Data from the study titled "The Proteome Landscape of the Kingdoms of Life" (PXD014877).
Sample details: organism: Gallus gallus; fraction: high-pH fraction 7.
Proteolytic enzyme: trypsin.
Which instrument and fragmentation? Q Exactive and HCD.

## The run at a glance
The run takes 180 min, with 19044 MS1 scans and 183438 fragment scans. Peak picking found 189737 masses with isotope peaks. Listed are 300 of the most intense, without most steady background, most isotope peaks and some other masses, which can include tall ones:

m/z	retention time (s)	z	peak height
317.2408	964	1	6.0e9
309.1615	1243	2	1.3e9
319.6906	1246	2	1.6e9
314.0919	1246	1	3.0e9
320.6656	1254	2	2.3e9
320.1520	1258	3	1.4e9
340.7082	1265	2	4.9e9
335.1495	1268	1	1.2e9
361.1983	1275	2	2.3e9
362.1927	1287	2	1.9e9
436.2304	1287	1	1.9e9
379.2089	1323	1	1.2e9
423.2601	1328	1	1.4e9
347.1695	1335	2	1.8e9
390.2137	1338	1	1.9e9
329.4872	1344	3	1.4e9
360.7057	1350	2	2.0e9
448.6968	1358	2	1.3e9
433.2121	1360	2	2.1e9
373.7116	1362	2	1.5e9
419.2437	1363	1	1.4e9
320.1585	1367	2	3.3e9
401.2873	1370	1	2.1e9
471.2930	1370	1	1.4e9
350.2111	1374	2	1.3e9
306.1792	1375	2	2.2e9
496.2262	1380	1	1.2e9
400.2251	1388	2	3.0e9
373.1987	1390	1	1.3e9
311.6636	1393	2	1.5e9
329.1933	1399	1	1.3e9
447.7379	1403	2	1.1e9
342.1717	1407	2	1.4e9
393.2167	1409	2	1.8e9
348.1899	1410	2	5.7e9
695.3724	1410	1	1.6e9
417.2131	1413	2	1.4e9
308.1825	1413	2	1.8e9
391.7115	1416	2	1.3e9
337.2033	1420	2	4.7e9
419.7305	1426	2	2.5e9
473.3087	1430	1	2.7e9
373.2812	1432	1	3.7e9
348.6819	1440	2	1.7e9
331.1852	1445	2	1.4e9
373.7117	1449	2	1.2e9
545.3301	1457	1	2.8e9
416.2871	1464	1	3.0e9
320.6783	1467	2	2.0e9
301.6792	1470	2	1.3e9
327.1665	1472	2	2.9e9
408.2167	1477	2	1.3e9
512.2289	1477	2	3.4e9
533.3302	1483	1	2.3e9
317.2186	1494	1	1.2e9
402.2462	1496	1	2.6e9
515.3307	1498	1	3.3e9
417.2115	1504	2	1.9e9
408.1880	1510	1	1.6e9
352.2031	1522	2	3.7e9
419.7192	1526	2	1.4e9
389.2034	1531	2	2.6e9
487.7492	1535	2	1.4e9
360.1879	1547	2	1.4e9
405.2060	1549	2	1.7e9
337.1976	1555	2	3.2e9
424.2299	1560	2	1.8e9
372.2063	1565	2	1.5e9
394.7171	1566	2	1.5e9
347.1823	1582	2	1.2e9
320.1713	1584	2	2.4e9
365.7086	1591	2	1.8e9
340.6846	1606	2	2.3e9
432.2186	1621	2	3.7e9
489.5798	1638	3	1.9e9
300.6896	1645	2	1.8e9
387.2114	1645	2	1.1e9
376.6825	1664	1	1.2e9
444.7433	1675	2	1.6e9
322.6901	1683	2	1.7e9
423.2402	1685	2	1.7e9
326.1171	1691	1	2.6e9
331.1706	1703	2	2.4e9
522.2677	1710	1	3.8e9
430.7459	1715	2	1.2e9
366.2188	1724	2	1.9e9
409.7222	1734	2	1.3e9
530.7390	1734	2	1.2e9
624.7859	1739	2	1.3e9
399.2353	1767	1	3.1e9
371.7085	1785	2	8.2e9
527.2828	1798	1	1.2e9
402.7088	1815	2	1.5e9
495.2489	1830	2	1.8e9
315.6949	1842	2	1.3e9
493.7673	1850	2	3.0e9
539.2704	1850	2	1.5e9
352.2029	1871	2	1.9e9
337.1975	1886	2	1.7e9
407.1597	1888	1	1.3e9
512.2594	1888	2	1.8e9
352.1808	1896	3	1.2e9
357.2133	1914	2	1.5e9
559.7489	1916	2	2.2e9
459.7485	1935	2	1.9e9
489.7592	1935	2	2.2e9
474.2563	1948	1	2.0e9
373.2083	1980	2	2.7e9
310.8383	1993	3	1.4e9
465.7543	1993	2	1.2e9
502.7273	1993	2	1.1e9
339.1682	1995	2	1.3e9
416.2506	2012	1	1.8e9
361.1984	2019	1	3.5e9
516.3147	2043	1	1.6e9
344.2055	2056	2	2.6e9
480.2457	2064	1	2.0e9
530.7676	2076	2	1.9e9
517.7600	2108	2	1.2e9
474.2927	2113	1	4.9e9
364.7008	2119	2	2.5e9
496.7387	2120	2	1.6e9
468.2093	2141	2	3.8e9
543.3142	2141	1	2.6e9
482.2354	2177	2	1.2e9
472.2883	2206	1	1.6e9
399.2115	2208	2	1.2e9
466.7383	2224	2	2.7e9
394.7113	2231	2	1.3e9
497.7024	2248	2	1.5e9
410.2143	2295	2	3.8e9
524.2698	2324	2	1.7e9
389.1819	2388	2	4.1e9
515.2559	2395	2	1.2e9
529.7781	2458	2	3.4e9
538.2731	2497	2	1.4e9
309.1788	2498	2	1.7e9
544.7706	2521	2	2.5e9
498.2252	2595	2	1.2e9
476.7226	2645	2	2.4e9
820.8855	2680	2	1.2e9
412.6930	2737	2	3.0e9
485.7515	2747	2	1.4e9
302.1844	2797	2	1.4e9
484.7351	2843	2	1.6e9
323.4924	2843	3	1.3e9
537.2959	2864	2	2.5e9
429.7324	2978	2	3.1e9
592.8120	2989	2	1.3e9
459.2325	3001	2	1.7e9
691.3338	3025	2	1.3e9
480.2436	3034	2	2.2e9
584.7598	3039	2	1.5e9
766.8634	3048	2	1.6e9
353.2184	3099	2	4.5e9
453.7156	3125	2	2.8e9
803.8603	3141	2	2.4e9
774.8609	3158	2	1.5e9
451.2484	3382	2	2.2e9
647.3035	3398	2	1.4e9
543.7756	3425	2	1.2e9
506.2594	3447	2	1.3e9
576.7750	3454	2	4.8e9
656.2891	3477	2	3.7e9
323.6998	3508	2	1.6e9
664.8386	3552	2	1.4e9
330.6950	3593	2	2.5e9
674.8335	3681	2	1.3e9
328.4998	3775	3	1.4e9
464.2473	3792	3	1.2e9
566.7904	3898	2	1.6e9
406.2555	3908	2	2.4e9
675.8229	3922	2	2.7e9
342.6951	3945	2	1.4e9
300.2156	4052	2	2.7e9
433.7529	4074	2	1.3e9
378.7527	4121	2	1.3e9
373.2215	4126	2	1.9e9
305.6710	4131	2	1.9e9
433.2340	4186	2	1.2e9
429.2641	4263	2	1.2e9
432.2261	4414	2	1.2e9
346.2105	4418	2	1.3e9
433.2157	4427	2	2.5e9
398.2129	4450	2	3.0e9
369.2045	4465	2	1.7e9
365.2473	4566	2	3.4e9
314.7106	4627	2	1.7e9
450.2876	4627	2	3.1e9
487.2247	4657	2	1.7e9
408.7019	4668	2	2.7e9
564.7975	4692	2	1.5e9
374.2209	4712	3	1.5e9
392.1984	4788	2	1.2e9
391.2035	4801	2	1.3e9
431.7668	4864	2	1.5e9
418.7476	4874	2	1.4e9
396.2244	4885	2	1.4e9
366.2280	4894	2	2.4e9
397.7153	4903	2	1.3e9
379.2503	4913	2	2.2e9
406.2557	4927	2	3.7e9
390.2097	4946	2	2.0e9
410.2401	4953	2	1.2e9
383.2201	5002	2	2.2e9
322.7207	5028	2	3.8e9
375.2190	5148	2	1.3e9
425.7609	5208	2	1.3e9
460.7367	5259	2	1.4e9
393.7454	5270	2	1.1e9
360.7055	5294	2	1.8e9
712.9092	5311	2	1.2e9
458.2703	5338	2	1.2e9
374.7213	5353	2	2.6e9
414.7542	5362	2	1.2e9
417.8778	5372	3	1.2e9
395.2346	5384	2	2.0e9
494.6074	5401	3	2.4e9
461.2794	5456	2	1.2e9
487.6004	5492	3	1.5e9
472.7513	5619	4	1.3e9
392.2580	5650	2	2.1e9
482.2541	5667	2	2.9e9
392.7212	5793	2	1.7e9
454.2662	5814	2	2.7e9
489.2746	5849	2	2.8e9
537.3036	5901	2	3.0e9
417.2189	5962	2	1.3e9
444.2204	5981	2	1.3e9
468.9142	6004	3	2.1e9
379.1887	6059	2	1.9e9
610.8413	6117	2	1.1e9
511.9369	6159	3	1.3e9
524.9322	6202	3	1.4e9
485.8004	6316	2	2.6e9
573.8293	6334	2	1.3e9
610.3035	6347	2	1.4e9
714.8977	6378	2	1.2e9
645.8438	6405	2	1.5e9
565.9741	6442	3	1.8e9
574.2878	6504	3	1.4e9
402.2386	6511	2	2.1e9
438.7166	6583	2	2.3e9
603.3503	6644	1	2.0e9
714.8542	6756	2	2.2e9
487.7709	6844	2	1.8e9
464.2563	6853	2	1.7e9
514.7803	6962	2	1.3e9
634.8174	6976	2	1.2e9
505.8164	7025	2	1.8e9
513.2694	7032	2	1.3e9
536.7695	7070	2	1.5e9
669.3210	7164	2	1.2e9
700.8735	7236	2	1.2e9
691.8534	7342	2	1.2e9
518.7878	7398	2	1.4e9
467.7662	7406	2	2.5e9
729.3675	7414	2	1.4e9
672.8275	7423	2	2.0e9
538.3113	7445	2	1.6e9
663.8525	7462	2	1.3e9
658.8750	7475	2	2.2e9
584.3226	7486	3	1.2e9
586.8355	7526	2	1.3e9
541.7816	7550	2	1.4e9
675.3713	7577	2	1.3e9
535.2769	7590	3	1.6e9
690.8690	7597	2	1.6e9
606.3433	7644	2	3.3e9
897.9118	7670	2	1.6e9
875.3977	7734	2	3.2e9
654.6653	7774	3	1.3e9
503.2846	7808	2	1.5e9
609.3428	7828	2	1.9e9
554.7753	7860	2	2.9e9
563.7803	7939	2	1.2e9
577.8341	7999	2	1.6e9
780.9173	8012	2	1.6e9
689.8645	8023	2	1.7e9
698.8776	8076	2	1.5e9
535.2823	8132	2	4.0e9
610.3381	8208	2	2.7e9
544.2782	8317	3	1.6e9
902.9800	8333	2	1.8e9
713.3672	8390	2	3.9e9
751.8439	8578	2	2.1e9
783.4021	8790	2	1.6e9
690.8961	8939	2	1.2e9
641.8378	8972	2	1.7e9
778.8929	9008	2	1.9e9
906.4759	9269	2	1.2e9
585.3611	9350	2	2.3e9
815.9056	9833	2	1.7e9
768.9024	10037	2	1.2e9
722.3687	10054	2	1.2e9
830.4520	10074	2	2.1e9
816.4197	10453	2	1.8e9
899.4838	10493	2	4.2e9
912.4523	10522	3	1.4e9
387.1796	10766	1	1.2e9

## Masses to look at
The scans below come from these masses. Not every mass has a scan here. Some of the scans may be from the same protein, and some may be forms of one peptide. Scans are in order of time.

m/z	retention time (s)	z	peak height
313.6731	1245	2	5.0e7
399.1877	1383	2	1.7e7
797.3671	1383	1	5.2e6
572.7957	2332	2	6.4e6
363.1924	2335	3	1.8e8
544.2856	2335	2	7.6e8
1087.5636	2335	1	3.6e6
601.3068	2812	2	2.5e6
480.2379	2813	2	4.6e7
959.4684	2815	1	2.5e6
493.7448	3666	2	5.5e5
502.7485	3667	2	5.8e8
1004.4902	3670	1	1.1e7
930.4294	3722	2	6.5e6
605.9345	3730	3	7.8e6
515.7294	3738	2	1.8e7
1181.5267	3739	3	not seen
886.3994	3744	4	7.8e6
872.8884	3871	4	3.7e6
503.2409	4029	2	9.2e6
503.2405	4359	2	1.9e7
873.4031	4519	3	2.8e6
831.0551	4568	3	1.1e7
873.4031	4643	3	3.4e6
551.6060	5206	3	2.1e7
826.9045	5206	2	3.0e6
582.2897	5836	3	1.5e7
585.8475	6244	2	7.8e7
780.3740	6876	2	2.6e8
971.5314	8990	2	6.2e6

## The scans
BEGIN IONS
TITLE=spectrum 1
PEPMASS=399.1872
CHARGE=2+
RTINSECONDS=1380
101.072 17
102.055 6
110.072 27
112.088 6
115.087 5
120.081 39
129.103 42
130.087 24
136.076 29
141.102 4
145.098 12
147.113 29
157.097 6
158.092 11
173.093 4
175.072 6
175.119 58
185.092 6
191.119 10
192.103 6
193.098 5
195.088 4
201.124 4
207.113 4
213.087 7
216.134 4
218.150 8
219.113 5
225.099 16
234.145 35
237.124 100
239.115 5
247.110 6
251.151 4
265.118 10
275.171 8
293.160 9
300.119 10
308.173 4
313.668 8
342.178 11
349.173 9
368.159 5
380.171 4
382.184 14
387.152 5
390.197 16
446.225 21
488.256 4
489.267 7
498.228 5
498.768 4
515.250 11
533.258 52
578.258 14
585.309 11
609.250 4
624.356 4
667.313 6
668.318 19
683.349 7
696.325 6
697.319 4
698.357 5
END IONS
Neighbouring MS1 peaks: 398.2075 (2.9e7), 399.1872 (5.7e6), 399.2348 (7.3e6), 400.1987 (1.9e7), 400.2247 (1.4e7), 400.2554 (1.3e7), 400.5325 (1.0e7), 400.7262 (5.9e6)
Peak annotations:
  147.11 y1 +K
  234.15 y2 +S
  349.17 y3 +D
  446.23 y4 +P
  533.26 y5 +S
  696.33 y6 +Y
  265.12 b2 +TY
  129.10 y1-18
  130.09 y1-17
  216.13 y2-18
  515.25 y5-18
  247.11 b2-18
  237.12 a2
  300.12 int SPD
  387.15 int SPDS
  136.08 immonium Y
Potential peptides:
  TYSPDSK, 99%

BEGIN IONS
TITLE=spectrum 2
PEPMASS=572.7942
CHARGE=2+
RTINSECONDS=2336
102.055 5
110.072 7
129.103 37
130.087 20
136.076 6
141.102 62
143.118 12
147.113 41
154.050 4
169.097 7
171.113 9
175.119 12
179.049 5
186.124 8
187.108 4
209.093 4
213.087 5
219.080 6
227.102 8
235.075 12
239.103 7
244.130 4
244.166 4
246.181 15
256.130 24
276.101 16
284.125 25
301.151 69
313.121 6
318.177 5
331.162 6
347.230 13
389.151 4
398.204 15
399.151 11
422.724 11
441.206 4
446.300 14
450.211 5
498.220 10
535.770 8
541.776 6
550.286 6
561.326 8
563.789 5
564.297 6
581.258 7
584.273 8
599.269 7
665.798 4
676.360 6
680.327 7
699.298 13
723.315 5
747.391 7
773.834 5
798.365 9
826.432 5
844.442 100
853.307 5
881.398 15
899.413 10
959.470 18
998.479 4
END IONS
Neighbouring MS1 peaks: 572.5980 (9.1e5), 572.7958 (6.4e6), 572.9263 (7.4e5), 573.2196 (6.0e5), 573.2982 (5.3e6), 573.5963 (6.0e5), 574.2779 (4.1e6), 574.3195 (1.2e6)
Peak annotations:
  147.11 y1 +K
  246.18 y2 +V
  347.23 y3 +T
  446.30 y4 +V
  561.33 y5 +D
  747.39 y7 +AD
  844.44 y8 +P
  422.72 y8^2
  959.47 y9 +D
  301.15 b2 +K(cam)D
  398.20 b3 +P
  584.27 b5 +AD
  699.30 b6 +D
  798.37 b7 +V
  899.41 b8 +T
  450.21 b8^2
  998.48 b9 +V
  129.10 y1-18
  130.09 y1-17
  826.43 y8-18
  284.13 b2-17
  881.40 b8-18
  441.21 b8-18^2
  563.79 precursor-18^2
  141.10 int PA-28
  169.10 int PA
  213.09 int DP
  399.15 int DPAD
  498.22 int PADDV
  599.27 int PADDVT
Potential peptides:
  K(cam)DPADDVTVK, 75%
  (cam)-KDPADDVTVK, 15%
The fragments leave the site open.

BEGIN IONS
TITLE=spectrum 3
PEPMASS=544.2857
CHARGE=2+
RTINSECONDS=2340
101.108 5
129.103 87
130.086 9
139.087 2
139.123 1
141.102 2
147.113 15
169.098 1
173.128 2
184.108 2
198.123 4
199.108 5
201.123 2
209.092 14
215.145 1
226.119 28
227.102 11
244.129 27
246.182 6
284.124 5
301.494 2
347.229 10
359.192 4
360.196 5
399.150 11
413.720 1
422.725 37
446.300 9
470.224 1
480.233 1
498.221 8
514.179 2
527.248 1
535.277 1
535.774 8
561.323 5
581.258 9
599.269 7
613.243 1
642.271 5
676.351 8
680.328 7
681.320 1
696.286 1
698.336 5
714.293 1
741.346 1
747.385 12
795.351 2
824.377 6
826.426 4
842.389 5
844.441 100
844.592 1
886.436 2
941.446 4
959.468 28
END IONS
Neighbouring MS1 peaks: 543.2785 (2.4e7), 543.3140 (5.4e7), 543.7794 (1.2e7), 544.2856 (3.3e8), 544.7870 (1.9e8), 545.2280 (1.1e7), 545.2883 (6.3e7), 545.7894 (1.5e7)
Peak annotations:
  147.11 y1 +K
  246.18 y2 +V
  347.23 y3 +T
  446.30 y4 +V
  561.32 y5 +D
  676.35 y6 +D
  747.39 y7 +A
  844.44 y8 +P
  422.73 y8^2
  959.47 y9 +D
  480.23 y9^2
  244.13 b2 +KD
  527.25 b5 +PAD
  642.27 b6 +D
  741.35 b7 +V
  842.39 b8 +T
  941.45 b9 +V
  129.10 y1-18
  130.09 y1-17
  826.43 y8-18
  413.72 y8-18^2
  226.12 b2-18
  227.10 b2-17
  824.38 b8-18
  101.11 a1
  535.28 precursor-18^2
  535.77 precursor-17^2
  141.10 int PA-28
  169.10 int PA
  173.13 int VT-28
  201.12 int VT
  284.12 int DPA
  399.15 int DPAD
  498.22 int PADDV
  599.27 int PADDVT
Potential peptides:
  KDPADDVTVK, 99%

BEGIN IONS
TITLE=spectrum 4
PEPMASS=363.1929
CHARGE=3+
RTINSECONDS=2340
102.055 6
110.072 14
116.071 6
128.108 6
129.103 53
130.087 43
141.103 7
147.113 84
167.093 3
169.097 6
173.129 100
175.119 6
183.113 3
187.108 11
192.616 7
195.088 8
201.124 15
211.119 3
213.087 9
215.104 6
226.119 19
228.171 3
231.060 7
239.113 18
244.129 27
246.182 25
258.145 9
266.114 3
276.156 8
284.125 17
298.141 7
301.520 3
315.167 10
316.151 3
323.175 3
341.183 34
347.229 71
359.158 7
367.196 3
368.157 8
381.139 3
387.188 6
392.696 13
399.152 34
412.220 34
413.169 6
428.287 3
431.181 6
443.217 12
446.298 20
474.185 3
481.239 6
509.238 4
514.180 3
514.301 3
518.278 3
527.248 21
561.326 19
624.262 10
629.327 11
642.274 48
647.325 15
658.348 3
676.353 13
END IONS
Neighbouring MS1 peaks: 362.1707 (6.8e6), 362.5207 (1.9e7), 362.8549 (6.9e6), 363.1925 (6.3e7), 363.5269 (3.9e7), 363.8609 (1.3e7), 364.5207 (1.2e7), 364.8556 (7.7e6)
The same neutral mass as scan 3, in a different charge state and at about the same time. The peaks in common include that scan's b5, b6, y1, y2, y3, y4, y5 and y6.
Peak annotations:
  147.11 y1 +K
  246.18 y2 +V
  347.23 y3 +T
  446.30 y4 +V
  561.33 y5 +D
  676.35 y6 +D
  244.13 b2 +KD
  341.18 b3 +P
  412.22 b4 +A
  527.25 b5 +D
  642.27 b6 +D
  129.10 y1-18
  130.09 y1-17
  228.17 y2-18
  428.29 y4-18
  658.35 y6-18
  226.12 b2-18
  323.18 b3-18
  509.24 b5-18
  624.26 b6-18
  141.10 int PA-28
  169.10 int PA
  173.13 int VT-28
  183.11 int VT-18
  187.11 int DV-28
  201.12 int VT
  213.09 int DP
  215.10 int DV
  231.06 int DD
  284.13 int DPA
  298.14 int DVT-18
  316.15 int DVT
  399.15 int DPAD
  431.18 int DDVT
Potential peptides:
  KDPADDVTVK, 99%

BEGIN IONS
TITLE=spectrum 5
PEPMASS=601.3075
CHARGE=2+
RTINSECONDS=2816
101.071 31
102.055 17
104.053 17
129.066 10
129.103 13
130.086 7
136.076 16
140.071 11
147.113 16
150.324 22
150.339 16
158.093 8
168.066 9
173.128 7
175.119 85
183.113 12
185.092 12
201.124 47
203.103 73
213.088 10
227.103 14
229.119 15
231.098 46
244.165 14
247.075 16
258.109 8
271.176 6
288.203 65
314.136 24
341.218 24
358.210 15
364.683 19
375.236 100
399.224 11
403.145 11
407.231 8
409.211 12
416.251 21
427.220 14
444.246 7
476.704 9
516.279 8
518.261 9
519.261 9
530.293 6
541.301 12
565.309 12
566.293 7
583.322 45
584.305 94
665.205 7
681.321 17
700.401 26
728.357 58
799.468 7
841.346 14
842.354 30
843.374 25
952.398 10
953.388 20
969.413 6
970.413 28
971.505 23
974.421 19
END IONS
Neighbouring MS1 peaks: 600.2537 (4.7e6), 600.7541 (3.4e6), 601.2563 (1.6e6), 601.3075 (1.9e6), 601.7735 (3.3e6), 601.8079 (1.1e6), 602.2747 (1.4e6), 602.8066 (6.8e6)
Peak annotations:
  147.11 y1 +K
  416.25 y4 +PAT
  530.29 y5 +N
  700.40 y7 +VA
  799.47 y8 +V
  231.10 b2 +TE
  403.15 b4 +GN(deam)
  129.10 y1-18
  130.09 y1-17
  399.22 y4-17
  583.32 y6-18
  584.31 y6-17
  213.09 b2-18
  203.10 a2
  102.06 immonium E
Potential peptides:
  TEGN(deam)VVANPATK, 98%

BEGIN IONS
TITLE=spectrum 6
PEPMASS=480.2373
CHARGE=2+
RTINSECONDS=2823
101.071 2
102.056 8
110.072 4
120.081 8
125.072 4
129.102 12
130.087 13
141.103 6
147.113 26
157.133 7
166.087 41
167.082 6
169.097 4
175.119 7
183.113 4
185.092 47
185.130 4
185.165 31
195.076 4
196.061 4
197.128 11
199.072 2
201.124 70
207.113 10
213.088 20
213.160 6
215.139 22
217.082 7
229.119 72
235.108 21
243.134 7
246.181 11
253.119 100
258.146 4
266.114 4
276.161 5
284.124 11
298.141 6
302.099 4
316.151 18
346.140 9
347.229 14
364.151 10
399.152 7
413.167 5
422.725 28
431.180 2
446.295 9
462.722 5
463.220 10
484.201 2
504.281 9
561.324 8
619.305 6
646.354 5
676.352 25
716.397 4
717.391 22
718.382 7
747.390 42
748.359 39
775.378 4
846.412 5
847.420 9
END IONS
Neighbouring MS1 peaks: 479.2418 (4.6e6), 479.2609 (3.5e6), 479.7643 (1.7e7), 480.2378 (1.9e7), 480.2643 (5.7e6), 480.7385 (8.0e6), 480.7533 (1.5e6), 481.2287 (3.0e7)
Compared with scan 3, the neutral mass is about 128.10 Da lighter. Shared peaks include scan 3's y1, y2, y3, y4, y5, y6, y7 and y8^2. Moved by the same mass: that scan's b5 to 399.15 (b4 here).
Peak annotations:
  147.11 y1 +K
  246.18 y2 +V
  347.23 y3 +T
  446.30 y4 +V
  561.32 y5 +D
  676.35 y6 +D
  747.39 y7 +A
  422.73 y8^2 +P
  213.09 b2 +DP
  284.12 b3 +A
  399.15 b4 +D
  129.10 y1-18
  130.09 y1-17
  215.14 y4-17^2
  195.08 b2-18
  266.11 b3-18
  185.09 a2
  298.14 int DVT-18
  302.10 int ADD
  316.15 int DVT
  431.18 int DDVT
Potential peptides:
  DPADDVTVK, 99%

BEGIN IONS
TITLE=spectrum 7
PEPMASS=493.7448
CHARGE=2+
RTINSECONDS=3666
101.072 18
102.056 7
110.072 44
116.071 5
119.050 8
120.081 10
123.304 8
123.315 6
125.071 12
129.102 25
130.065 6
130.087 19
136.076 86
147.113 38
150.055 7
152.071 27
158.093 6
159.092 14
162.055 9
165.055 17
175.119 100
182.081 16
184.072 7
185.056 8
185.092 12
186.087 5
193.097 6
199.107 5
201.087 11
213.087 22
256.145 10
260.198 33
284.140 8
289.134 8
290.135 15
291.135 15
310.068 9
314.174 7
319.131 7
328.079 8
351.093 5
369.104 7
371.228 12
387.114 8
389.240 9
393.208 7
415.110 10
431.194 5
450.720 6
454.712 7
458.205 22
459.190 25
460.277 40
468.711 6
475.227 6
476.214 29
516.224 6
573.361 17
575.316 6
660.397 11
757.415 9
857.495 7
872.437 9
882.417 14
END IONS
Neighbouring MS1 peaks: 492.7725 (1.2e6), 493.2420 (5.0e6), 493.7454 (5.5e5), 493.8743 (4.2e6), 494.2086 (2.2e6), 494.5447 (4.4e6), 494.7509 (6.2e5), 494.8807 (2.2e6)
Peak annotations:
  147.11 y1 +K
  260.20 y2 +I
  389.24 y3 +E
  460.28 y4 +A
  573.36 y5 +L
  660.40 y6 +S
  757.42 y7 +D(-h2o)
  872.44 y8 +D
  129.10 y1-18
  130.09 y1-17
  371.23 y3-18
  310.07 b3-17
  314.17 int LAE
  102.06 immonium E
Potential peptides:
  NDD(-h2o)SLAEIK, 65%
  ND(-h2o)DSLAEIK, 20%
  other, 15%
The fragments leave the site open.

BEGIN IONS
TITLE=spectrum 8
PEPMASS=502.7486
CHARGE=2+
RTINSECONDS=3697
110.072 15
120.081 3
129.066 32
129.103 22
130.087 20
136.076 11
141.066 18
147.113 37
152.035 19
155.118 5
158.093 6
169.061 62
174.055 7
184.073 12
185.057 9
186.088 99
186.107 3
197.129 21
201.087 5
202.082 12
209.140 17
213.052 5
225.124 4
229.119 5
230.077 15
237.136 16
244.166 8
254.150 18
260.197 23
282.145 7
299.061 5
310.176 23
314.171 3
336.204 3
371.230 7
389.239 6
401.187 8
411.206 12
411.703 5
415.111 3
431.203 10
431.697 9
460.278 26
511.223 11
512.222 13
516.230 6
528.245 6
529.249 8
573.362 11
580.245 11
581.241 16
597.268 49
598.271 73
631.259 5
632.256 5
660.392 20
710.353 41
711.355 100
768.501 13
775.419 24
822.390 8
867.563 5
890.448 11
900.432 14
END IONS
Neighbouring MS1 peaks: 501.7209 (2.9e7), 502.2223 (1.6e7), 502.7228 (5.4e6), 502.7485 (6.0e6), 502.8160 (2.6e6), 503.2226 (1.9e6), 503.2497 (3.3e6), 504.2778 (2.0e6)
Peak annotations:
  147.11 y1 +K
  260.20 y2 +I
  389.24 y3 +E
  460.28 y4 +A
  573.36 y5 +L
  660.39 y6 +S
  775.42 y7 +D
  890.45 y8 +D
  230.08 b2 +ND
  129.10 y1-18
  130.09 y1-17
  371.23 y3-18
  213.05 b2-17
  415.11 b4-17
  202.08 a2
Potential peptides:
  NDDSLAEIK, 99%

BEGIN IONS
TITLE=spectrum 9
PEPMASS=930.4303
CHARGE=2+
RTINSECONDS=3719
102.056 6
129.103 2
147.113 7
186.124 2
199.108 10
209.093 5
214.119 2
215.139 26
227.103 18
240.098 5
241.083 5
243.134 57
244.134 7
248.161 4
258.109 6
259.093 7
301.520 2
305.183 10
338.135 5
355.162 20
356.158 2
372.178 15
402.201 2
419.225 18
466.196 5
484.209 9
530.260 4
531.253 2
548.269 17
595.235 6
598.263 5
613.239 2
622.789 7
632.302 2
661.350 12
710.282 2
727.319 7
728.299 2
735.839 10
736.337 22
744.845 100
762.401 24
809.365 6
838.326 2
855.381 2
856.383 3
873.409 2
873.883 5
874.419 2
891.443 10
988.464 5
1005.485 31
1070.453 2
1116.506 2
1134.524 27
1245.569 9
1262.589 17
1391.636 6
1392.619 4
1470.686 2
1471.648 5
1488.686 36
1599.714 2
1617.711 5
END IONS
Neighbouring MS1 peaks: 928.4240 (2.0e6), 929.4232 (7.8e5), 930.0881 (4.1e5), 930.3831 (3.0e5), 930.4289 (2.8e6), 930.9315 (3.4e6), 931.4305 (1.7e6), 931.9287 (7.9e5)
Peak annotations:
  147.11 y1 +K
  248.16 y2 +T
  305.18 y3 +G
  419.23 y4 +N
  548.27 y5 +E
  661.35 y6 +L
  762.40 y7 +T
  891.44 y8 +E
  1005.49 y9 +N
  1134.52 y10 +E
  1262.59 y11 +Q
  1391.64 y12 +E
  1488.69 y13 +P
  744.85 y13^2
  1617.71 y14 +E
  809.37 y14^2
  873.88 y15^2 +E
  243.13 b2 +IE
  372.18 b3 +E
  855.38 b7
  129.10 y1-18
  402.20 y4-17
  530.26 y5-18
  874.42 y8-17
  988.46 y9-17
  1116.51 y10-18
  1245.57 y11-17
  622.79 y11-18^2
  1470.69 y13-18
  1471.65 y13-17
  735.84 y13-18^2
  736.34 y13-17^2
  1599.71 y14-18
  215.14 a2
  199.11 int EP-28
  209.09 int EP-18
  227.10 int EP
  240.10 int EQ-18
  241.08 int EE-18
  258.11 int EQ
  259.09 int EE
  355.16 int PEQ
  102.06 immonium E
Potential peptides:
  IEEPEQENETLENGTK, 99%

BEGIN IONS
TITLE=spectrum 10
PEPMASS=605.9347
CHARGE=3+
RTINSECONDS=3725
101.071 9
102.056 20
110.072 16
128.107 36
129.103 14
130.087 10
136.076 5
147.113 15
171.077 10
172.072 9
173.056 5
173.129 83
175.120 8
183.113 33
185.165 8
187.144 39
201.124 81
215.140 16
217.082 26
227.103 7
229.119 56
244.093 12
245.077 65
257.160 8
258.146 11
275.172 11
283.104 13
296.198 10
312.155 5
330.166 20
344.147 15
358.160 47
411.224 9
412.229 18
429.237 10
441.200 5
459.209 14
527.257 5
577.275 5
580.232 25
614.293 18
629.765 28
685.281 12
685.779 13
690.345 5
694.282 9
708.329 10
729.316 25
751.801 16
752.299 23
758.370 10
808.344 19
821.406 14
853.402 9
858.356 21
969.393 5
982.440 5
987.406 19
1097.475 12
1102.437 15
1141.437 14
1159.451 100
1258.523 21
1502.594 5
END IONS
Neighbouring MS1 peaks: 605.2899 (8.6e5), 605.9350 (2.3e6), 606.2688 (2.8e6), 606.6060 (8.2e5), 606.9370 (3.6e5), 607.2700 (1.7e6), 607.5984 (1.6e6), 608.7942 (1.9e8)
Peak annotations:
  147.11 y1 +K
  275.17 y2 +Q
  412.23 y3 +H
  527.26 y4 +D
  614.29 y5 +S
  729.32 y6 +D
  858.36 y7 +E
  987.41 y8 +E
  1102.44 y9 +D
  1159.45 y10 +G
  580.23 y10^2
  1258.52 y11 +V
  629.77 y11^2
  694.28 y12^2 +E
  1502.59 y13 +D
  751.80 y13^2
  808.34 y14^2 +L
  201.12 b2 +VT
  429.24 b4 +LD
  129.10 y1-18
  130.09 y1-17
  257.16 y2-18
  258.15 y2-17
  969.39 y8-18
  1141.44 y10-18
  685.28 y12-18^2
  685.78 y12-17^2
  183.11 b2-18
  296.20 b3-18
  411.22 b4-18
  173.13 a2
  173.06 int GD
  187.14 int TL-28
  215.14 int TL
  217.08 int DE-28
  229.12 int LD
  245.08 int DE
  312.16 int TLD-18
  330.17 int TLD
  344.15 int DEV
  358.16 int LDE
  459.21 int TLDE
  101.07 immonium Q
  102.06 immonium E
  110.07 immonium H
  752.30 y13^2 isotope
Potential peptides:
  VTLDEVGDEEDSDHQK, 99%

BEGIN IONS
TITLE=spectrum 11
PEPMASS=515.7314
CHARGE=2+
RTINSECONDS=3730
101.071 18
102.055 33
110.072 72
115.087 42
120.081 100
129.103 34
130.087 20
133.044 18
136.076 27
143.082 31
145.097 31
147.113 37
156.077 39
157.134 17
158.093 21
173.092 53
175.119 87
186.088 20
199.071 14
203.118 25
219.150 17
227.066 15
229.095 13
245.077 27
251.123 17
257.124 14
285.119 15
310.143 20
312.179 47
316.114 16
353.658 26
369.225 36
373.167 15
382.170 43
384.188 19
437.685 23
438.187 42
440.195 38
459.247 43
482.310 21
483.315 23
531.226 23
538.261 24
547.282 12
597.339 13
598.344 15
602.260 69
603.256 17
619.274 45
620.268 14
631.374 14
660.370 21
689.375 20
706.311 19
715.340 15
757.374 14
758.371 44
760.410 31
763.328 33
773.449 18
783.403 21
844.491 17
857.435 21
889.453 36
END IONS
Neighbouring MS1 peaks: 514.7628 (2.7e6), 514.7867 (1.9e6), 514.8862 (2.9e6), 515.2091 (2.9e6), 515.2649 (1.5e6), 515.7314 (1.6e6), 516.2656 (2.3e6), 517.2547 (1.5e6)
Peak annotations:
  156.08 y1 +H
  285.12 y2 +E
  384.19 y3 +V
  531.23 y4 +M(ox)
  602.26 y5 +A
  715.34 y6 +L
  245.08 b2 +ED
  316.11 b3 +A
  538.26 y5-64
  227.07 b2-18
  102.06 a1
  110.07 immonium H
Potential peptides:
  EDALAM(ox)VEH, 99%

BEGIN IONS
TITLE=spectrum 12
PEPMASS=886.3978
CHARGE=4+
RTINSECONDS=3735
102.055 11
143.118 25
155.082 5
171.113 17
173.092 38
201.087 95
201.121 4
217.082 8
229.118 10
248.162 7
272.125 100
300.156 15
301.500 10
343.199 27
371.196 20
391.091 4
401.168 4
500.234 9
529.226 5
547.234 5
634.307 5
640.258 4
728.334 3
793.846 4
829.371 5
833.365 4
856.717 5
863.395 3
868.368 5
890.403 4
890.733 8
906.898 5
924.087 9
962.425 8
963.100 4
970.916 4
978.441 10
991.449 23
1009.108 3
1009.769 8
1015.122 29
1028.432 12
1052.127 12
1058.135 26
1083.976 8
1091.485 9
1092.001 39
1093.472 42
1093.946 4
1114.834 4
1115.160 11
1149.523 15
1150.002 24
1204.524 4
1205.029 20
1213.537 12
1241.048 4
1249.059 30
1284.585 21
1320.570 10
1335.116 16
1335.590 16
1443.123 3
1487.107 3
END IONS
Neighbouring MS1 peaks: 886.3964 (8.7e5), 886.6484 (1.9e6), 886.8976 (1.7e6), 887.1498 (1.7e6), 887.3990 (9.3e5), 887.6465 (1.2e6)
Peak annotations:
  248.16 y2 +TK
  634.31 y5 +EQE
  978.44 y8 +TQD
  1093.47 y9 +D
  547.23 y9^2
  1320.57 y11 +NI
  793.85 y13^2 +HE
  829.37 y14^2 +A
  1092.00 y18^2
  728.33 y18^3
  1149.52 y19^2 +D
  1213.54 y20^2 +Q
  1249.06 y21^2 +A
  1284.59 y22^2 +A
  856.72 y22^3
  1335.12 y23^2 +T
  890.40 y23^3
  924.09 y24^3 +T
  1443.12 y25^2 +D
  962.43 y25^3
  991.45 y26^3 +S
  1015.12 y27^3 +A
  1058.14 y28^3 +E
  1114.83 y30^3 +AV
  201.09 b2 +AE
  272.13 b3 +A
  371.20 b4 +V
  500.23 b5 +E
  1204.52 y20-18^2
  1205.03 y20-17^2
  173.09 a2
  343.20 a4
  143.12 int AV-28
  171.11 int AV
  217.08 int DT
  229.12 int VE
  300.16 int EAV
  102.06 immonium E
  890.73 y23^3 isotope
  1115.16 y30^3 isotope
Potential peptides:
  AEAVEASDTTAAQDPEK(cam)NAHENIDTQDEQETK, 60%
  AEAVEASDTTAAQDPE(cam)KNAHENIDTQDEQETK, 5%
  other, 35%
The fragments leave the site open.

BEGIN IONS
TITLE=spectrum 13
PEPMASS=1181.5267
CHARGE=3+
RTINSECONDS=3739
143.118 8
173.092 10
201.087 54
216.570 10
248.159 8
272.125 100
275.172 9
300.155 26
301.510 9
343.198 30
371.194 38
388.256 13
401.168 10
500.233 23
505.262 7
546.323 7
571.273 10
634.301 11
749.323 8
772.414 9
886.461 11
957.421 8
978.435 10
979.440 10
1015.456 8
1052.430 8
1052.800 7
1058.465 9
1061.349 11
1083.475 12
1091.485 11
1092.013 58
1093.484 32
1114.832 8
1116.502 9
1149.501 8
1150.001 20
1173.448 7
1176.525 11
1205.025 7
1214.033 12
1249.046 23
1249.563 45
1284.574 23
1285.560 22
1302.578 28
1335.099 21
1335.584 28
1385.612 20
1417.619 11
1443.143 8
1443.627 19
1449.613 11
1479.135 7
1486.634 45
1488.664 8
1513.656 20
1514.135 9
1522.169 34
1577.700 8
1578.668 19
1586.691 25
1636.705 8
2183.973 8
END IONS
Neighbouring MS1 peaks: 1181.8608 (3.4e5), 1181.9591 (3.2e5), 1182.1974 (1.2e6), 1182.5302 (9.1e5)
Peak annotations:
  248.16 y2 +TK
  505.26 y4 +QE
  634.30 y5 +E
  749.32 y6 +D
  978.44 y8 +TQ
  1093.48 y9 +D
  1449.61 y12 +ENI
  1092.01 y18^2
  1149.50 y19^2 +D
  1249.05 y21^2 +AQ
  1284.57 y22^2 +A
  1335.10 y23^2 +T
  1385.61 y24^2 +T
  1443.14 y25^2 +D
  1486.63 y26^2 +S
  1522.17 y27^2 +A
  1114.83 y30^3 +AVE
  201.09 b2 +AE
  272.13 b3 +A
  371.19 b4 +V
  500.23 b5 +E
  571.27 b6 +A
  1586.69 b16
  1302.58 y11-18
  1083.48 y18-17^2
  1205.03 y20-17^2
  1513.66 y27-17^2
  1577.70 y28-18^2
  957.42 b10-18
  173.09 a2
  343.20 a4
  300.16 int EAV
  979.44 y8 isotope
  1150.00 y19^2 isotope
Potential peptides:
  AEAVEASDTTAAQDPEK(cam)NAHENIDTQDEQETK, 60%
  AEAVEASDTTAAQDPE(cam)KNAHENIDTQDEQETK, 5%
  other, 35%
The fragments leave the site open.

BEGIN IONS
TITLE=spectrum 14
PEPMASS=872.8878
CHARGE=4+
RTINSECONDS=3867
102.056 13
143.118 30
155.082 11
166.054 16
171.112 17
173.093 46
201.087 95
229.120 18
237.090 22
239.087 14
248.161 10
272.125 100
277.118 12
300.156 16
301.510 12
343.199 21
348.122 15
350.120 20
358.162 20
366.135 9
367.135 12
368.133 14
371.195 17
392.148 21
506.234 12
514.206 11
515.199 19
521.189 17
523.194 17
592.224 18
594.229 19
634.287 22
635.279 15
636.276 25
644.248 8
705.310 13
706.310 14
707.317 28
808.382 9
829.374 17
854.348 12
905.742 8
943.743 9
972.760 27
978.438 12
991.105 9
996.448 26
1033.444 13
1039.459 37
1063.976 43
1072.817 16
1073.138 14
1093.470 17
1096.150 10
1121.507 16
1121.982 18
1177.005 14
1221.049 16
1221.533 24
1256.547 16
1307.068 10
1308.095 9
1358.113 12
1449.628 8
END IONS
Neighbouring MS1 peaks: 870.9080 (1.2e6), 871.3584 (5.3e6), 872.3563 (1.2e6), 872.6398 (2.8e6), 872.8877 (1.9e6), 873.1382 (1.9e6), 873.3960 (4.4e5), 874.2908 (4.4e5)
Peak annotations:
  248.16 y2 +TK
  978.44 y8
  1093.47 y9 +D
  1449.63 y12 +ENI
  829.37 y14^2 +AH
  634.29 y16^3 +KN(deam)
  1063.98 y18^2 +PE
  1121.51 y19^2 +D
  1221.05 y21^2 +AQ
  1256.55 y22^2 +A
  1307.07 y23^2 +T
  943.74 y25^3 +DT
  972.76 y26^3 +S
  996.45 y27^3 +A
  1039.46 y28^3 +E
  1096.15 y30^3 +AV
  201.09 b2 +AE
  272.13 b3 +A
  371.20 b4 +V
  1177.01 y20-17^2
  173.09 a2
  343.20 a4
  143.12 int AV-28
  171.11 int AV
  229.12 int VE
  300.16 int EAV
  102.06 immonium E
Potential peptides:
  AEAVEASDTTAAQDPEKN(deam)AHENIDTQDEQETK selected as M+2, 85%
  other, 15%

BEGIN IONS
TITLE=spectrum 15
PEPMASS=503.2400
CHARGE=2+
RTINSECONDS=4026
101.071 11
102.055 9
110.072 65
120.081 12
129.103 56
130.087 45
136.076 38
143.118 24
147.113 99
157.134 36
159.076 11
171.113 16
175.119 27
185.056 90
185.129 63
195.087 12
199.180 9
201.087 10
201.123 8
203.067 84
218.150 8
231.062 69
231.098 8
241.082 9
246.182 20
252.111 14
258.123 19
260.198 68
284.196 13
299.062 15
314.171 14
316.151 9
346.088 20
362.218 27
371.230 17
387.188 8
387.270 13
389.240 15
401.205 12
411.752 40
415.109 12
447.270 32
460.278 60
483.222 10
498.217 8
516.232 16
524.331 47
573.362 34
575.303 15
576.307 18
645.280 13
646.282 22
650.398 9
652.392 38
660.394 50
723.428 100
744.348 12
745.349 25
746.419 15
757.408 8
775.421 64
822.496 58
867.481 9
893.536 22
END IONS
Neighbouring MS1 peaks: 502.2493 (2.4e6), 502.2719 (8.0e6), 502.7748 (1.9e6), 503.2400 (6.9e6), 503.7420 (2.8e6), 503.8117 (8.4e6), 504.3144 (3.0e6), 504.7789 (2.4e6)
Relative to scan 8, the neutral mass is about 0.98 Da heavier. Shared peaks include that scan's y1, y2, y3, y4, y5, y6 and y7. Moved by the same mass: scan 8's b2 to 231.06.
Peak annotations:
  147.11 y1 +K
  260.20 y2 +I
  389.24 y3 +E
  460.28 y4 +A
  573.36 y5 +L
  660.39 y6 +S
  775.42 y7 +D
  231.06 b2 +N(deam)D
  346.09 b3 +D
  129.10 y1-18
  130.09 y1-17
  371.23 y3-18
  757.41 y7-18
  415.11 b4-18
  203.07 a2
  314.17 int LAE
  316.15 int DSL
  387.19 int DSLA
  401.21 int SLAE
  102.06 immonium E
Potential peptides:
  N(deam)DDSLAEIK, 98%

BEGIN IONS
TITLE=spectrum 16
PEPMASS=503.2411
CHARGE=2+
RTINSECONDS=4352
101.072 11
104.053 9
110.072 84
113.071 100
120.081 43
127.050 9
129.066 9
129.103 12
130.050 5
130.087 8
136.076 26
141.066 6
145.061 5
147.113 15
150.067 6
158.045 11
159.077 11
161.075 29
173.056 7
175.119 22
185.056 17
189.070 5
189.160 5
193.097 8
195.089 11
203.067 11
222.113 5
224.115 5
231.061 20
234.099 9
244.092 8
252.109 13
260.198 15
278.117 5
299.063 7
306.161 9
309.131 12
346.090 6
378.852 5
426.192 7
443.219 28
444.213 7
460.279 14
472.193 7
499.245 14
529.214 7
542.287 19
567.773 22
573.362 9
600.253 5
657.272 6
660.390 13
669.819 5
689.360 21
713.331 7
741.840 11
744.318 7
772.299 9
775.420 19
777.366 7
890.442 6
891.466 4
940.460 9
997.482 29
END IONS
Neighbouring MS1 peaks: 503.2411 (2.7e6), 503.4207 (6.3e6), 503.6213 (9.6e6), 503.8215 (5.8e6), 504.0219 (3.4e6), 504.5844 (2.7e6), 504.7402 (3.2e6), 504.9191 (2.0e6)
The same precursor as scan 15, but 5 min later. Shared peaks include scan 15's b2, b3, y1, y2, y4, y5, y6 and y7.
Peak annotations:
  147.11 y1 +K
  260.20 y2 +I
  460.28 y4 +AE
  573.36 y5 +L
  660.39 y6 +S
  775.42 y7 +D
  890.44 y8 +D
  231.06 b2 +N(deam)D
  346.09 b3 +D
  129.10 y1-18
  130.09 y1-17
  203.07 a2
Potential peptides:
  N(deam)DDSLAEIK, 98%

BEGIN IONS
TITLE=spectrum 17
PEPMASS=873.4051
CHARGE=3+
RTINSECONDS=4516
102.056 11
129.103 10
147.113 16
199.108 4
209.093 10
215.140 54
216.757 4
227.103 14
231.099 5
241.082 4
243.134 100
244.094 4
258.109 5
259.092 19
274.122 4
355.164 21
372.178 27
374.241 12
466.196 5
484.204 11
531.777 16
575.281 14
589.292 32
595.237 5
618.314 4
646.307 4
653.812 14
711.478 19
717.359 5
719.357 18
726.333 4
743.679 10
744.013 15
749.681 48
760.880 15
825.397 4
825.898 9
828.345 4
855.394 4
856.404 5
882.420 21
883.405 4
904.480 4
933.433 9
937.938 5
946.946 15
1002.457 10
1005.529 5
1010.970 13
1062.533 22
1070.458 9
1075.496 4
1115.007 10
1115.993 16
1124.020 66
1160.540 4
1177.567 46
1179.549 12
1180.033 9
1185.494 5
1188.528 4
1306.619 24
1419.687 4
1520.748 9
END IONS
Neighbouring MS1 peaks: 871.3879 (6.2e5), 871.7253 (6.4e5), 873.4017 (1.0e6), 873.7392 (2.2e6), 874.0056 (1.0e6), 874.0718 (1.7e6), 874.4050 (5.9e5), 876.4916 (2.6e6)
Relative to scan 9, the neutral mass is about 758.35 Da heavier. Recurring here: that scan's b2, b3 and y1. Moved by the same mass, divided by the ion's charge: that scan's y4 to 1177.57 (y10 here), y5 to 1306.62 (y11 here), y6 to 1419.69 (y12 here), y7 to 1520.75 (y13 here), y13^2 to 1124.02 (y19^2 here).
Peak annotations:
  147.11 y1 +K
  374.24 y3 +NL
  618.31 y5 +ED
  719.36 y6 +T
  1177.57 y10
  589.29 y10^2
  1306.62 y11 +E
  653.81 y11^2
  1419.69 y12 +L
  1520.75 y13 +T
  760.88 y13^2
  825.40 y14^2 +E
  882.42 y15^2 +N
  946.95 y16^2 +E
  1010.97 y17^2 +Q
  1075.50 y18^2 +E
  1124.02 y19^2 +P
  749.68 y19^3
  1188.53 y20^2 +E
  243.13 b2 +IE
  372.18 b3 +E
  726.33 b6 +PEQ
  129.10 y1-18
  1160.54 y10-17
  937.94 y16-18^2
  1002.46 y17-17^2
  1115.01 y19-18^2
  1179.55 y20-18^2
  1180.03 y20-17^2
  215.14 a2
  199.11 int EP-28
  209.09 int EP-18
  227.10 int EP
  231.10 int ET
  241.08 int EE-18
  244.09 int EN
  258.11 int EQ
  259.09 int EE
  355.16 int PEQ
  484.20 int EPEQ
  102.06 immonium E
Potential peptides:
  IEEPEQENETLENGTK(cm)TEDNLK, 55%
  other, 45%

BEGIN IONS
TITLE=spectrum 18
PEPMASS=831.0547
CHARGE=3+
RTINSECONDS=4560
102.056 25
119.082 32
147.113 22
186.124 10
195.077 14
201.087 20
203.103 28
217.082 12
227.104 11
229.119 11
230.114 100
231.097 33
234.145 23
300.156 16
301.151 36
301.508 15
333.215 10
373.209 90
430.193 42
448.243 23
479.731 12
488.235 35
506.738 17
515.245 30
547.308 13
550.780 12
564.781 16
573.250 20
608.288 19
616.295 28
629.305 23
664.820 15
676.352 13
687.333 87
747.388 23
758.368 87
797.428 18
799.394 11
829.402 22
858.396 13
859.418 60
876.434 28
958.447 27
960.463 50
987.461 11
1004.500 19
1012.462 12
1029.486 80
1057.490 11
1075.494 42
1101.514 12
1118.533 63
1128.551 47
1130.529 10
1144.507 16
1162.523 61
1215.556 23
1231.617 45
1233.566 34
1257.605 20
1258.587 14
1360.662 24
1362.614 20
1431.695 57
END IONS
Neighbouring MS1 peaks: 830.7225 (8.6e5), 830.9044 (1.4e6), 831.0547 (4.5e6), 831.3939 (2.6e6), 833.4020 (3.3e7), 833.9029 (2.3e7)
Peak annotations:
  147.11 y1 +K
  373.21 y3 +PE
  488.24 y4 +D
  616.30 y5 +Q
  687.33 y6 +A
  758.37 y7 +A
  859.42 y8 +T
  960.46 y9 +T
  1075.49 y10 +D
  1162.52 y11 +S
  1233.57 y12 +A
  1362.61 y13 +E
  231.10 b2 +TE
  573.25 b5 +DNL
  1258.59 b11
  1057.49 y10-18
  1144.51 y11-18
  1215.56 y12-18
  608.29 y12-18^2
  1012.46 b9-18
  506.74 b9-18^2
  858.40 b16-18^2
  203.10 a2
  201.09 int AE
  217.08 int DT
  227.10 int PE
  229.12 int VE
  300.16 int EAV
  102.06 immonium E
Potential peptides:
  TEDNLK(cm)AEAVEASDTTAAQDPEK, 35%
  other, 65%

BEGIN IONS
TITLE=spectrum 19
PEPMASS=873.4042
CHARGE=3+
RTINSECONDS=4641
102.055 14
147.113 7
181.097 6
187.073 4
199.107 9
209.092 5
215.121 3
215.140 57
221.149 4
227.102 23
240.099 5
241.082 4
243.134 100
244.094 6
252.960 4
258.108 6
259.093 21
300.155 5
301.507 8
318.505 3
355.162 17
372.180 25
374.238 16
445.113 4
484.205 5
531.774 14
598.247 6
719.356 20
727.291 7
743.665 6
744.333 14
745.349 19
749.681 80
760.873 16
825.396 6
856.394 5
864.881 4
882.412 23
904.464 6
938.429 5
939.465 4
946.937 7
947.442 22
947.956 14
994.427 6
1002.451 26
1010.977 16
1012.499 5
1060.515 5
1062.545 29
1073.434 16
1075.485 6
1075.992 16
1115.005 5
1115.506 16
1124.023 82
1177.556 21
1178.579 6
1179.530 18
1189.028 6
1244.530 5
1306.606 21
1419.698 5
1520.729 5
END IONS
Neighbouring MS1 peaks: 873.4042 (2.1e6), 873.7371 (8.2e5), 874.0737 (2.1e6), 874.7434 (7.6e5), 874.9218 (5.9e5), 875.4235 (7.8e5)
Against scan 9, this peptide measures about 758.34 Da heavier. Shared peaks include that scan's b2, b3 and y1. Moved by the same mass, divided by the ion's charge: scan 9's y4 to 1177.56 (y10 here), y5 to 1306.61 (y11 here), y6 to 1419.70 (y12 here), y7 to 1520.73 (y13 here), y13^2 to 1124.02 (y19^2 here).
Peak annotations:
  147.11 y1 +K
  374.24 y3 +NL
  719.36 y6 +TED
  1177.56 y10
  1306.61 y11 +E
  1419.70 y12 +L
  1520.73 y13 +T
  760.87 y13^2
  825.40 y14^2 +E
  882.41 y15^2 +N
  946.94 y16^2 +E
  1010.98 y17^2 +Q
  1075.49 y18^2 +E
  1124.02 y19^2 +P
  749.68 y19^3
  243.13 b2 +IE
  372.18 b3 +E
  938.43 y16-17^2
  1002.45 y17-17^2
  1115.01 y19-18^2
  1115.51 y19-17^2
  1179.53 y20-18^2
  1244.53 y21-17^2
  215.14 a2
  199.11 int EP-28
  209.09 int EP-18
  227.10 int EP
  240.10 int EQ-18
  241.08 int EE-18
  244.09 int EN
  258.11 int EQ
  259.09 int EE
  355.16 int PEQ
  484.21 int EPEQ
  598.25 int PEQEN
  727.29 int PEQENE
  102.06 immonium E
Potential peptides:
  IEEPEQENETLENGTK(cm)TEDNLK, 70%
  other, 30%

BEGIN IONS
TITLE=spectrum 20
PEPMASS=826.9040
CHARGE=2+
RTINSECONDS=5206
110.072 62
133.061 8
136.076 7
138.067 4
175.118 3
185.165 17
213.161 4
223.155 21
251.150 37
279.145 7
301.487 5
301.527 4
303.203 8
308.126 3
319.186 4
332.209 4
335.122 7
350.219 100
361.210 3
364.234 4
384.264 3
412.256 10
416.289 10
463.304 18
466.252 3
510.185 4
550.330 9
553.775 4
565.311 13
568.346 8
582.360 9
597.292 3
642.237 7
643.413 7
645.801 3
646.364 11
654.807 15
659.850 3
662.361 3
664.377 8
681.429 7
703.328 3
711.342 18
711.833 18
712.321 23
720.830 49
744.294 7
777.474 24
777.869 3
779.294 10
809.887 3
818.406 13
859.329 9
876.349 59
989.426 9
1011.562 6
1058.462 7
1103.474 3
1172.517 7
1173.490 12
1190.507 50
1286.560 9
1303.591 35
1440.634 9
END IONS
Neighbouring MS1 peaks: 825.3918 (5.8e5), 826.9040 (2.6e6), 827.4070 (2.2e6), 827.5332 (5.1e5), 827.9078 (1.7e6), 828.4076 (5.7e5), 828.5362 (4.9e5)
Peak annotations:
  133.06 y1 +N
  335.12 y3 +SD
  642.24 y6 +SGY
  779.29 y7 +H
  876.35 y8 +P
  989.43 y9 +L
  1103.47 y10 +N
  1190.51 y11 +S
  1303.59 y12 +L
  720.83 y13^2 +H
  213.16 b2 +VI
  350.22 b3 +H
  463.30 b4 +L
  550.33 b5 +S
  664.38 b6 +N
  659.85 b12^2
  859.33 y8-17
  1173.49 y11-17
  1286.56 y12-17
  712.32 y13-17^2
  332.21 b3-18
  646.36 b6-18
  185.17 a2
  223.16 int IH-28
  251.15 int IH
  308.13 int SGY
  364.23 int IHL
  110.07 immonium H
  136.08 immonium Y
Potential peptides:
  VIHLSNLPHSGYSDN, 99%

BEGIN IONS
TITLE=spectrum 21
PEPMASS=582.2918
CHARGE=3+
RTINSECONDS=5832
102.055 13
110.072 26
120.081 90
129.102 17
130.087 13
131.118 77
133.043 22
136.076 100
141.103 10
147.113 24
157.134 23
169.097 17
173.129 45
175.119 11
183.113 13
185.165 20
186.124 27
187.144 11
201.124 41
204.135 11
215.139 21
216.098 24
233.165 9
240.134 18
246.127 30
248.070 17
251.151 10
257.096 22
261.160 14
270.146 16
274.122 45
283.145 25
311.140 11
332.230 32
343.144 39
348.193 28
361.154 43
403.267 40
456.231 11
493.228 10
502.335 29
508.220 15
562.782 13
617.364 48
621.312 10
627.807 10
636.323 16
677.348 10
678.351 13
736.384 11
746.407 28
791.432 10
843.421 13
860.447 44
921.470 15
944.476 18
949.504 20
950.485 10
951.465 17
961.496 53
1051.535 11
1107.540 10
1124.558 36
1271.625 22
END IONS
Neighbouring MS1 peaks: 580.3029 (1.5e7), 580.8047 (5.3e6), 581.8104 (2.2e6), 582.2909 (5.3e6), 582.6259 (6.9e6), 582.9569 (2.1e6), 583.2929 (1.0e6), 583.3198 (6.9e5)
Peak annotations:
  147.11 y1 +K
  332.23 y2 +K(cam)
  403.27 y3 +A
  502.34 y4 +V
  617.36 y5 +D
  746.41 y6 +E
  860.45 y7 +N
  961.50 y8 +T
  1124.56 y9 +Y
  562.78 y9^2
  1271.63 y10 +F
  636.32 y10^2
  736.38 y12^2 +SL
  274.12 b2 +LC(cam)
  361.15 b3 +S
  621.31 b5 +LF
  129.10 y1-18
  130.09 y1-17
  843.42 y7-17
  944.48 y8-17
  1107.54 y9-17
  627.81 y10-17^2
  343.14 b3-18
  456.23 b4-18
  246.13 a2
  173.13 int SL-28
  183.11 int SL-18
  201.12 int SL
  216.10 int TN
  233.17 int LF-28
  248.07 int C(cam)S
  261.16 int LF
  283.15 int FY-28
  311.14 int FY
  348.19 int SLF
  508.22 int C(cam)SLF
  102.06 immonium E
  120.08 immonium F
  133.04 immonium C(cam)
  136.08 immonium Y
Potential peptides:
  LC(cam)SLFYTNEDVAK(cam)K, 75%
  other, 25%

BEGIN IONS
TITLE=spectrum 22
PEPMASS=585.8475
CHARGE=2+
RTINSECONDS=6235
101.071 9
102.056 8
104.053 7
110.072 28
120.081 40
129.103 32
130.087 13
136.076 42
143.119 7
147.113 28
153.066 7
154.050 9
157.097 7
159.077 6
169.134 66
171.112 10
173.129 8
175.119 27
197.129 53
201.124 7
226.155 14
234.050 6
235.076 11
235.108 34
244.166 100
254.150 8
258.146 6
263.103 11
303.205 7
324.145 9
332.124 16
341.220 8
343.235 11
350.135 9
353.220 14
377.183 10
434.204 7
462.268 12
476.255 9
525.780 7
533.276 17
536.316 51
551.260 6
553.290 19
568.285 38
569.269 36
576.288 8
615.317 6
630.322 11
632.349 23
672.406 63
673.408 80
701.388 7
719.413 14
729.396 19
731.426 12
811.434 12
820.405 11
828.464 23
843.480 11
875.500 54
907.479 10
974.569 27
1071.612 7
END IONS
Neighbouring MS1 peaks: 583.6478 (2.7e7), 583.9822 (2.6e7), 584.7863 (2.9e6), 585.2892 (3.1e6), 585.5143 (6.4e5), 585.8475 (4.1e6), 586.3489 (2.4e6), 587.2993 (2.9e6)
Peak annotations:
  147.11 y1 +K
  244.17 y2 +P
  343.24 y3 +V
  719.41 y6 +NYV
  875.50 y8 +GV
  974.57 y9 +V
  1071.61 y10 +P
  536.32 y10^2
  197.13 b2 +VP
  353.22 b4 +VG
  729.40 b7 +VNY
  828.46 b8 +V
  129.10 y1-18
  130.09 y1-17
  226.16 y2-18
  811.43 b8-17
  169.13 a2
  157.10 int VG
  254.15 int PVG
  377.18 int VNY
  434.20 int GVNY
  476.26 int VNYV
  630.32 int PVGVNY
  136.08 immonium Y
Potential peptides:
  VPVGVNYVVPK, 99%

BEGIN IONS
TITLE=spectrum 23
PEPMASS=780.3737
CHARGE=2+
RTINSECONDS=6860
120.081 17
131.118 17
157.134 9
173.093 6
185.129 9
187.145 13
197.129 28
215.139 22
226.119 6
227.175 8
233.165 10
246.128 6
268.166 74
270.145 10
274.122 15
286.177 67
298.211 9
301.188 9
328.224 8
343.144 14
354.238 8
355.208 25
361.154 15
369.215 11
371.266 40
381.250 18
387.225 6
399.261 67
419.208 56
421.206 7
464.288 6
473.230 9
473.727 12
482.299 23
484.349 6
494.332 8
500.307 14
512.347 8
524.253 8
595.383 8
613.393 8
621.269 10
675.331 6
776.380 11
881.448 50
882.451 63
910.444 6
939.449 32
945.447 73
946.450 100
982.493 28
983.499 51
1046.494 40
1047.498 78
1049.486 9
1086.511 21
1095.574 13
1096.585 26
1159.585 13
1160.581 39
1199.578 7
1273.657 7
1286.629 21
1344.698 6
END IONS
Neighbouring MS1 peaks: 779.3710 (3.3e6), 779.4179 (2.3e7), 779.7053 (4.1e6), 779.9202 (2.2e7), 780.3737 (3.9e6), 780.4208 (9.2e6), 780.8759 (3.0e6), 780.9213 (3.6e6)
Peak annotations:
  675.33 y6
  776.38 y7 +T
  939.45 y8 +Y
  1086.51 y9 +F
  1286.63 y11 +SL
  274.12 b2 +LC(cam)
  361.15 b3 +S
  343.14 b3-18
  246.13 a2
  120.08 immonium F
Potential peptides:
  LC(cam)SLFYTNEDVAK, 90%
Probable second peptide in the scan: LTALITPQVSDPM(ox)R, 2+, precursor 779.42. Ions: b2 215.14, b3 286.18, b4 399.26, y3 419.21, b5 512.35, b6 613.39, y5 621.27, y8 945.45, y9 1046.49, y10 1159.59

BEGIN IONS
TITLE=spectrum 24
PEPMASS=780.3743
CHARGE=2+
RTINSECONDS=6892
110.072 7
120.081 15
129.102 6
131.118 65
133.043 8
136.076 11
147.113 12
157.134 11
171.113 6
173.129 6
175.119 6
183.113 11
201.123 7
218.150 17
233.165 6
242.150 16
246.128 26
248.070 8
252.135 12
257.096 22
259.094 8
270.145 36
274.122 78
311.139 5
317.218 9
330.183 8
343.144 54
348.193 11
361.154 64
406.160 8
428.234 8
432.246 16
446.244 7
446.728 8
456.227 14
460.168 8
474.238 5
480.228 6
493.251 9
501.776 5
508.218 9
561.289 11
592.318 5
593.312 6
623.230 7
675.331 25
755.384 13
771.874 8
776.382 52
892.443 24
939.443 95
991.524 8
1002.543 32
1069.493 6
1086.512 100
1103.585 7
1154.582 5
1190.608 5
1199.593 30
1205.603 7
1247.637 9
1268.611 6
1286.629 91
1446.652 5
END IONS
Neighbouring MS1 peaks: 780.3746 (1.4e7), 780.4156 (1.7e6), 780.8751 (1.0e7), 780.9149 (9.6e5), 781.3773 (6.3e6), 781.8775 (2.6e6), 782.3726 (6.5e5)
The same precursor as scan 23. Recurring here: that scan's b2, b3, y6, y7, y8, y9 and y11.
Peak annotations:
  147.11 y1 +K
  218.15 y2 +A
  317.22 y3 +V
  432.25 y4 +D
  561.29 y5 +E
  675.33 y6 +N
  776.38 y7 +T
  939.44 y8 +Y
  1086.51 y9 +F
  1199.59 y10 +L
  1286.63 y11 +S
  1446.65 y12 +C(cam)
  274.12 b2 +LC(cam)
  361.15 b3 +S
  474.24 b4 +L
  129.10 y1-18
  201.12 y2-17
  1069.49 y9-17
  1268.61 y11-18
  343.14 b3-18
  456.23 b4-18
  246.13 a2
  446.24 a4
  171.11 int VA
  248.07 int C(cam)S
  311.14 int FY
  330.18 int SLF-18
  348.19 int SLF
  460.17 int TNED
  120.08 immonium F
  133.04 immonium C(cam)
  136.08 immonium Y
Potential peptides:
  LC(cam)SLFYTNEDVAK, 99%

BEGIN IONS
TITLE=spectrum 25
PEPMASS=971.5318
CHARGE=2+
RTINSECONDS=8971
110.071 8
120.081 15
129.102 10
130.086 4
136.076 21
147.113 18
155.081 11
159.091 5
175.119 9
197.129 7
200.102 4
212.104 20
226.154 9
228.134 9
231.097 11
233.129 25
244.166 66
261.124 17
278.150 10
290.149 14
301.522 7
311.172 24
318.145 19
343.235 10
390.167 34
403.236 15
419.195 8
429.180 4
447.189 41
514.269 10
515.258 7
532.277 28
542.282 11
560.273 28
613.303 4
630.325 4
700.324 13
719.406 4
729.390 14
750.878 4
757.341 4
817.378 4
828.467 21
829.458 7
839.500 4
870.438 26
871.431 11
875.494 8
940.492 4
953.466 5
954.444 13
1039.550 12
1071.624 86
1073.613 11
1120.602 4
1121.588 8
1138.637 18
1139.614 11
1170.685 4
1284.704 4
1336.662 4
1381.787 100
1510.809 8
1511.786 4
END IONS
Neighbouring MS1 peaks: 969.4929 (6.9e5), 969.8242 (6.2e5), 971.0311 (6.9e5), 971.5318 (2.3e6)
Peak annotations:
  147.11 y1 +K
  244.17 y2 +P
  343.24 y3 +V
  719.41 y6 +NYV
  875.49 y8 +GV
  1071.62 y10 +PV
  1170.69 y11 +V
  1381.79 y13 +PN
  560.27 b5
  870.44 b8 +PNV
  129.10 y1-18
  130.09 y1-17
  226.15 y2-18
  532.28 a5
  311.17 int PNV
  318.15 int GPY
  390.17 int PYQ(deam)
  447.19 int GPYQ(deam)
  630.33 int PVGVNY
  136.08 immonium Y
Potential peptides:
  IGPYQ(deam)PNVPVGVNYVVPK selected as M+1, 90%

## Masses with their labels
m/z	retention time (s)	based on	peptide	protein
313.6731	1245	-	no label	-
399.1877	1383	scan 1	TYSPDSK	MATR3
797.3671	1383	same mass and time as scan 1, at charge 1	TYSPDSK	MATR3
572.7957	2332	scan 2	K(cam)DPADDVTVK (site uncertain)	MATR3
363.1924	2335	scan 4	KDPADDVTVK	MATR3
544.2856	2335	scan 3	KDPADDVTVK	MATR3
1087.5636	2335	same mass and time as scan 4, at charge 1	KDPADDVTVK	MATR3
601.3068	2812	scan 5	TEGN(deam)VVANPATK	MATR3
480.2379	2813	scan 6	DPADDVTVK	MATR3
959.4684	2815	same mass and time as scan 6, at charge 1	DPADDVTVK	MATR3
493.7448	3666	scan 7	NDD(-h2o)SLAEIK (site uncertain)	MATR3
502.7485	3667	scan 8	NDDSLAEIK	MATR3
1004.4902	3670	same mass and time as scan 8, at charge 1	NDDSLAEIK	MATR3
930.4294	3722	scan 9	IEEPEQENETLENGTK	MATR3
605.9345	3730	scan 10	VTLDEVGDEEDSDHQK	MATR3
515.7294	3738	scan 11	EDALAM(ox)VEH	MATR3
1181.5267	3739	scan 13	AEAVEASDTTAAQDPEK(cam)NAHENIDTQDEQETK (uncertain)	MATR3, if the peptide is right
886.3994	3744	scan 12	AEAVEASDTTAAQDPEK(cam)NAHENIDTQDEQETK (uncertain)	MATR3, if the peptide is right
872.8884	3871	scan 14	AEAVEASDTTAAQDPEKN(deam)AHENIDTQDEQETK selected as M+2	MATR3
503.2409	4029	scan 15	N(deam)DDSLAEIK	MATR3
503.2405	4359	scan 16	N(deam)DDSLAEIK	MATR3
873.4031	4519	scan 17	IEEPEQENETLENGTK(cm)TEDNLK (uncertain)	MATR3, if the peptide is right
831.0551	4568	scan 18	TEDNLK(cm)AEAVEASDTTAAQDPEK (only a guess)	MATR3, if the peptide is right
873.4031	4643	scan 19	IEEPEQENETLENGTK(cm)TEDNLK (uncertain)	MATR3, if the peptide is right
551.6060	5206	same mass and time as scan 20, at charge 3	VIHLSNLPHSGYSDN	MATR3
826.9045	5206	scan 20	VIHLSNLPHSGYSDN	MATR3
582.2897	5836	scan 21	LC(cam)SLFYTNEDVAK(cam)K (uncertain)	MATR3, if the peptide is right
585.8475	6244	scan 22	VPVGVNYVVPK	MATR3
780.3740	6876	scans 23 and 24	LC(cam)SLFYTNEDVAK	MATR3
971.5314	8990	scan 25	IGPYQ(deam)PNVPVGVNYVVPK selected as M+1	MATR3

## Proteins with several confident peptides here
- Scans 1, 2, 3, 4, 5, 6, 7, 8, 9, 10, 11, 14, 15, 16, 20, 22, 23, 24 and 25: 13 peptides of Matrin-3 (MATR3, A0A8V0XTL6). These scans cover residues 488-502, 534-542, 587-593, 688-709, 728-743, 757-765, 769-784, 791-822, 836-853 and 860-872 of its 902 residues. Scans 12, 13, 17, 18, 19 and 21 may belong here too.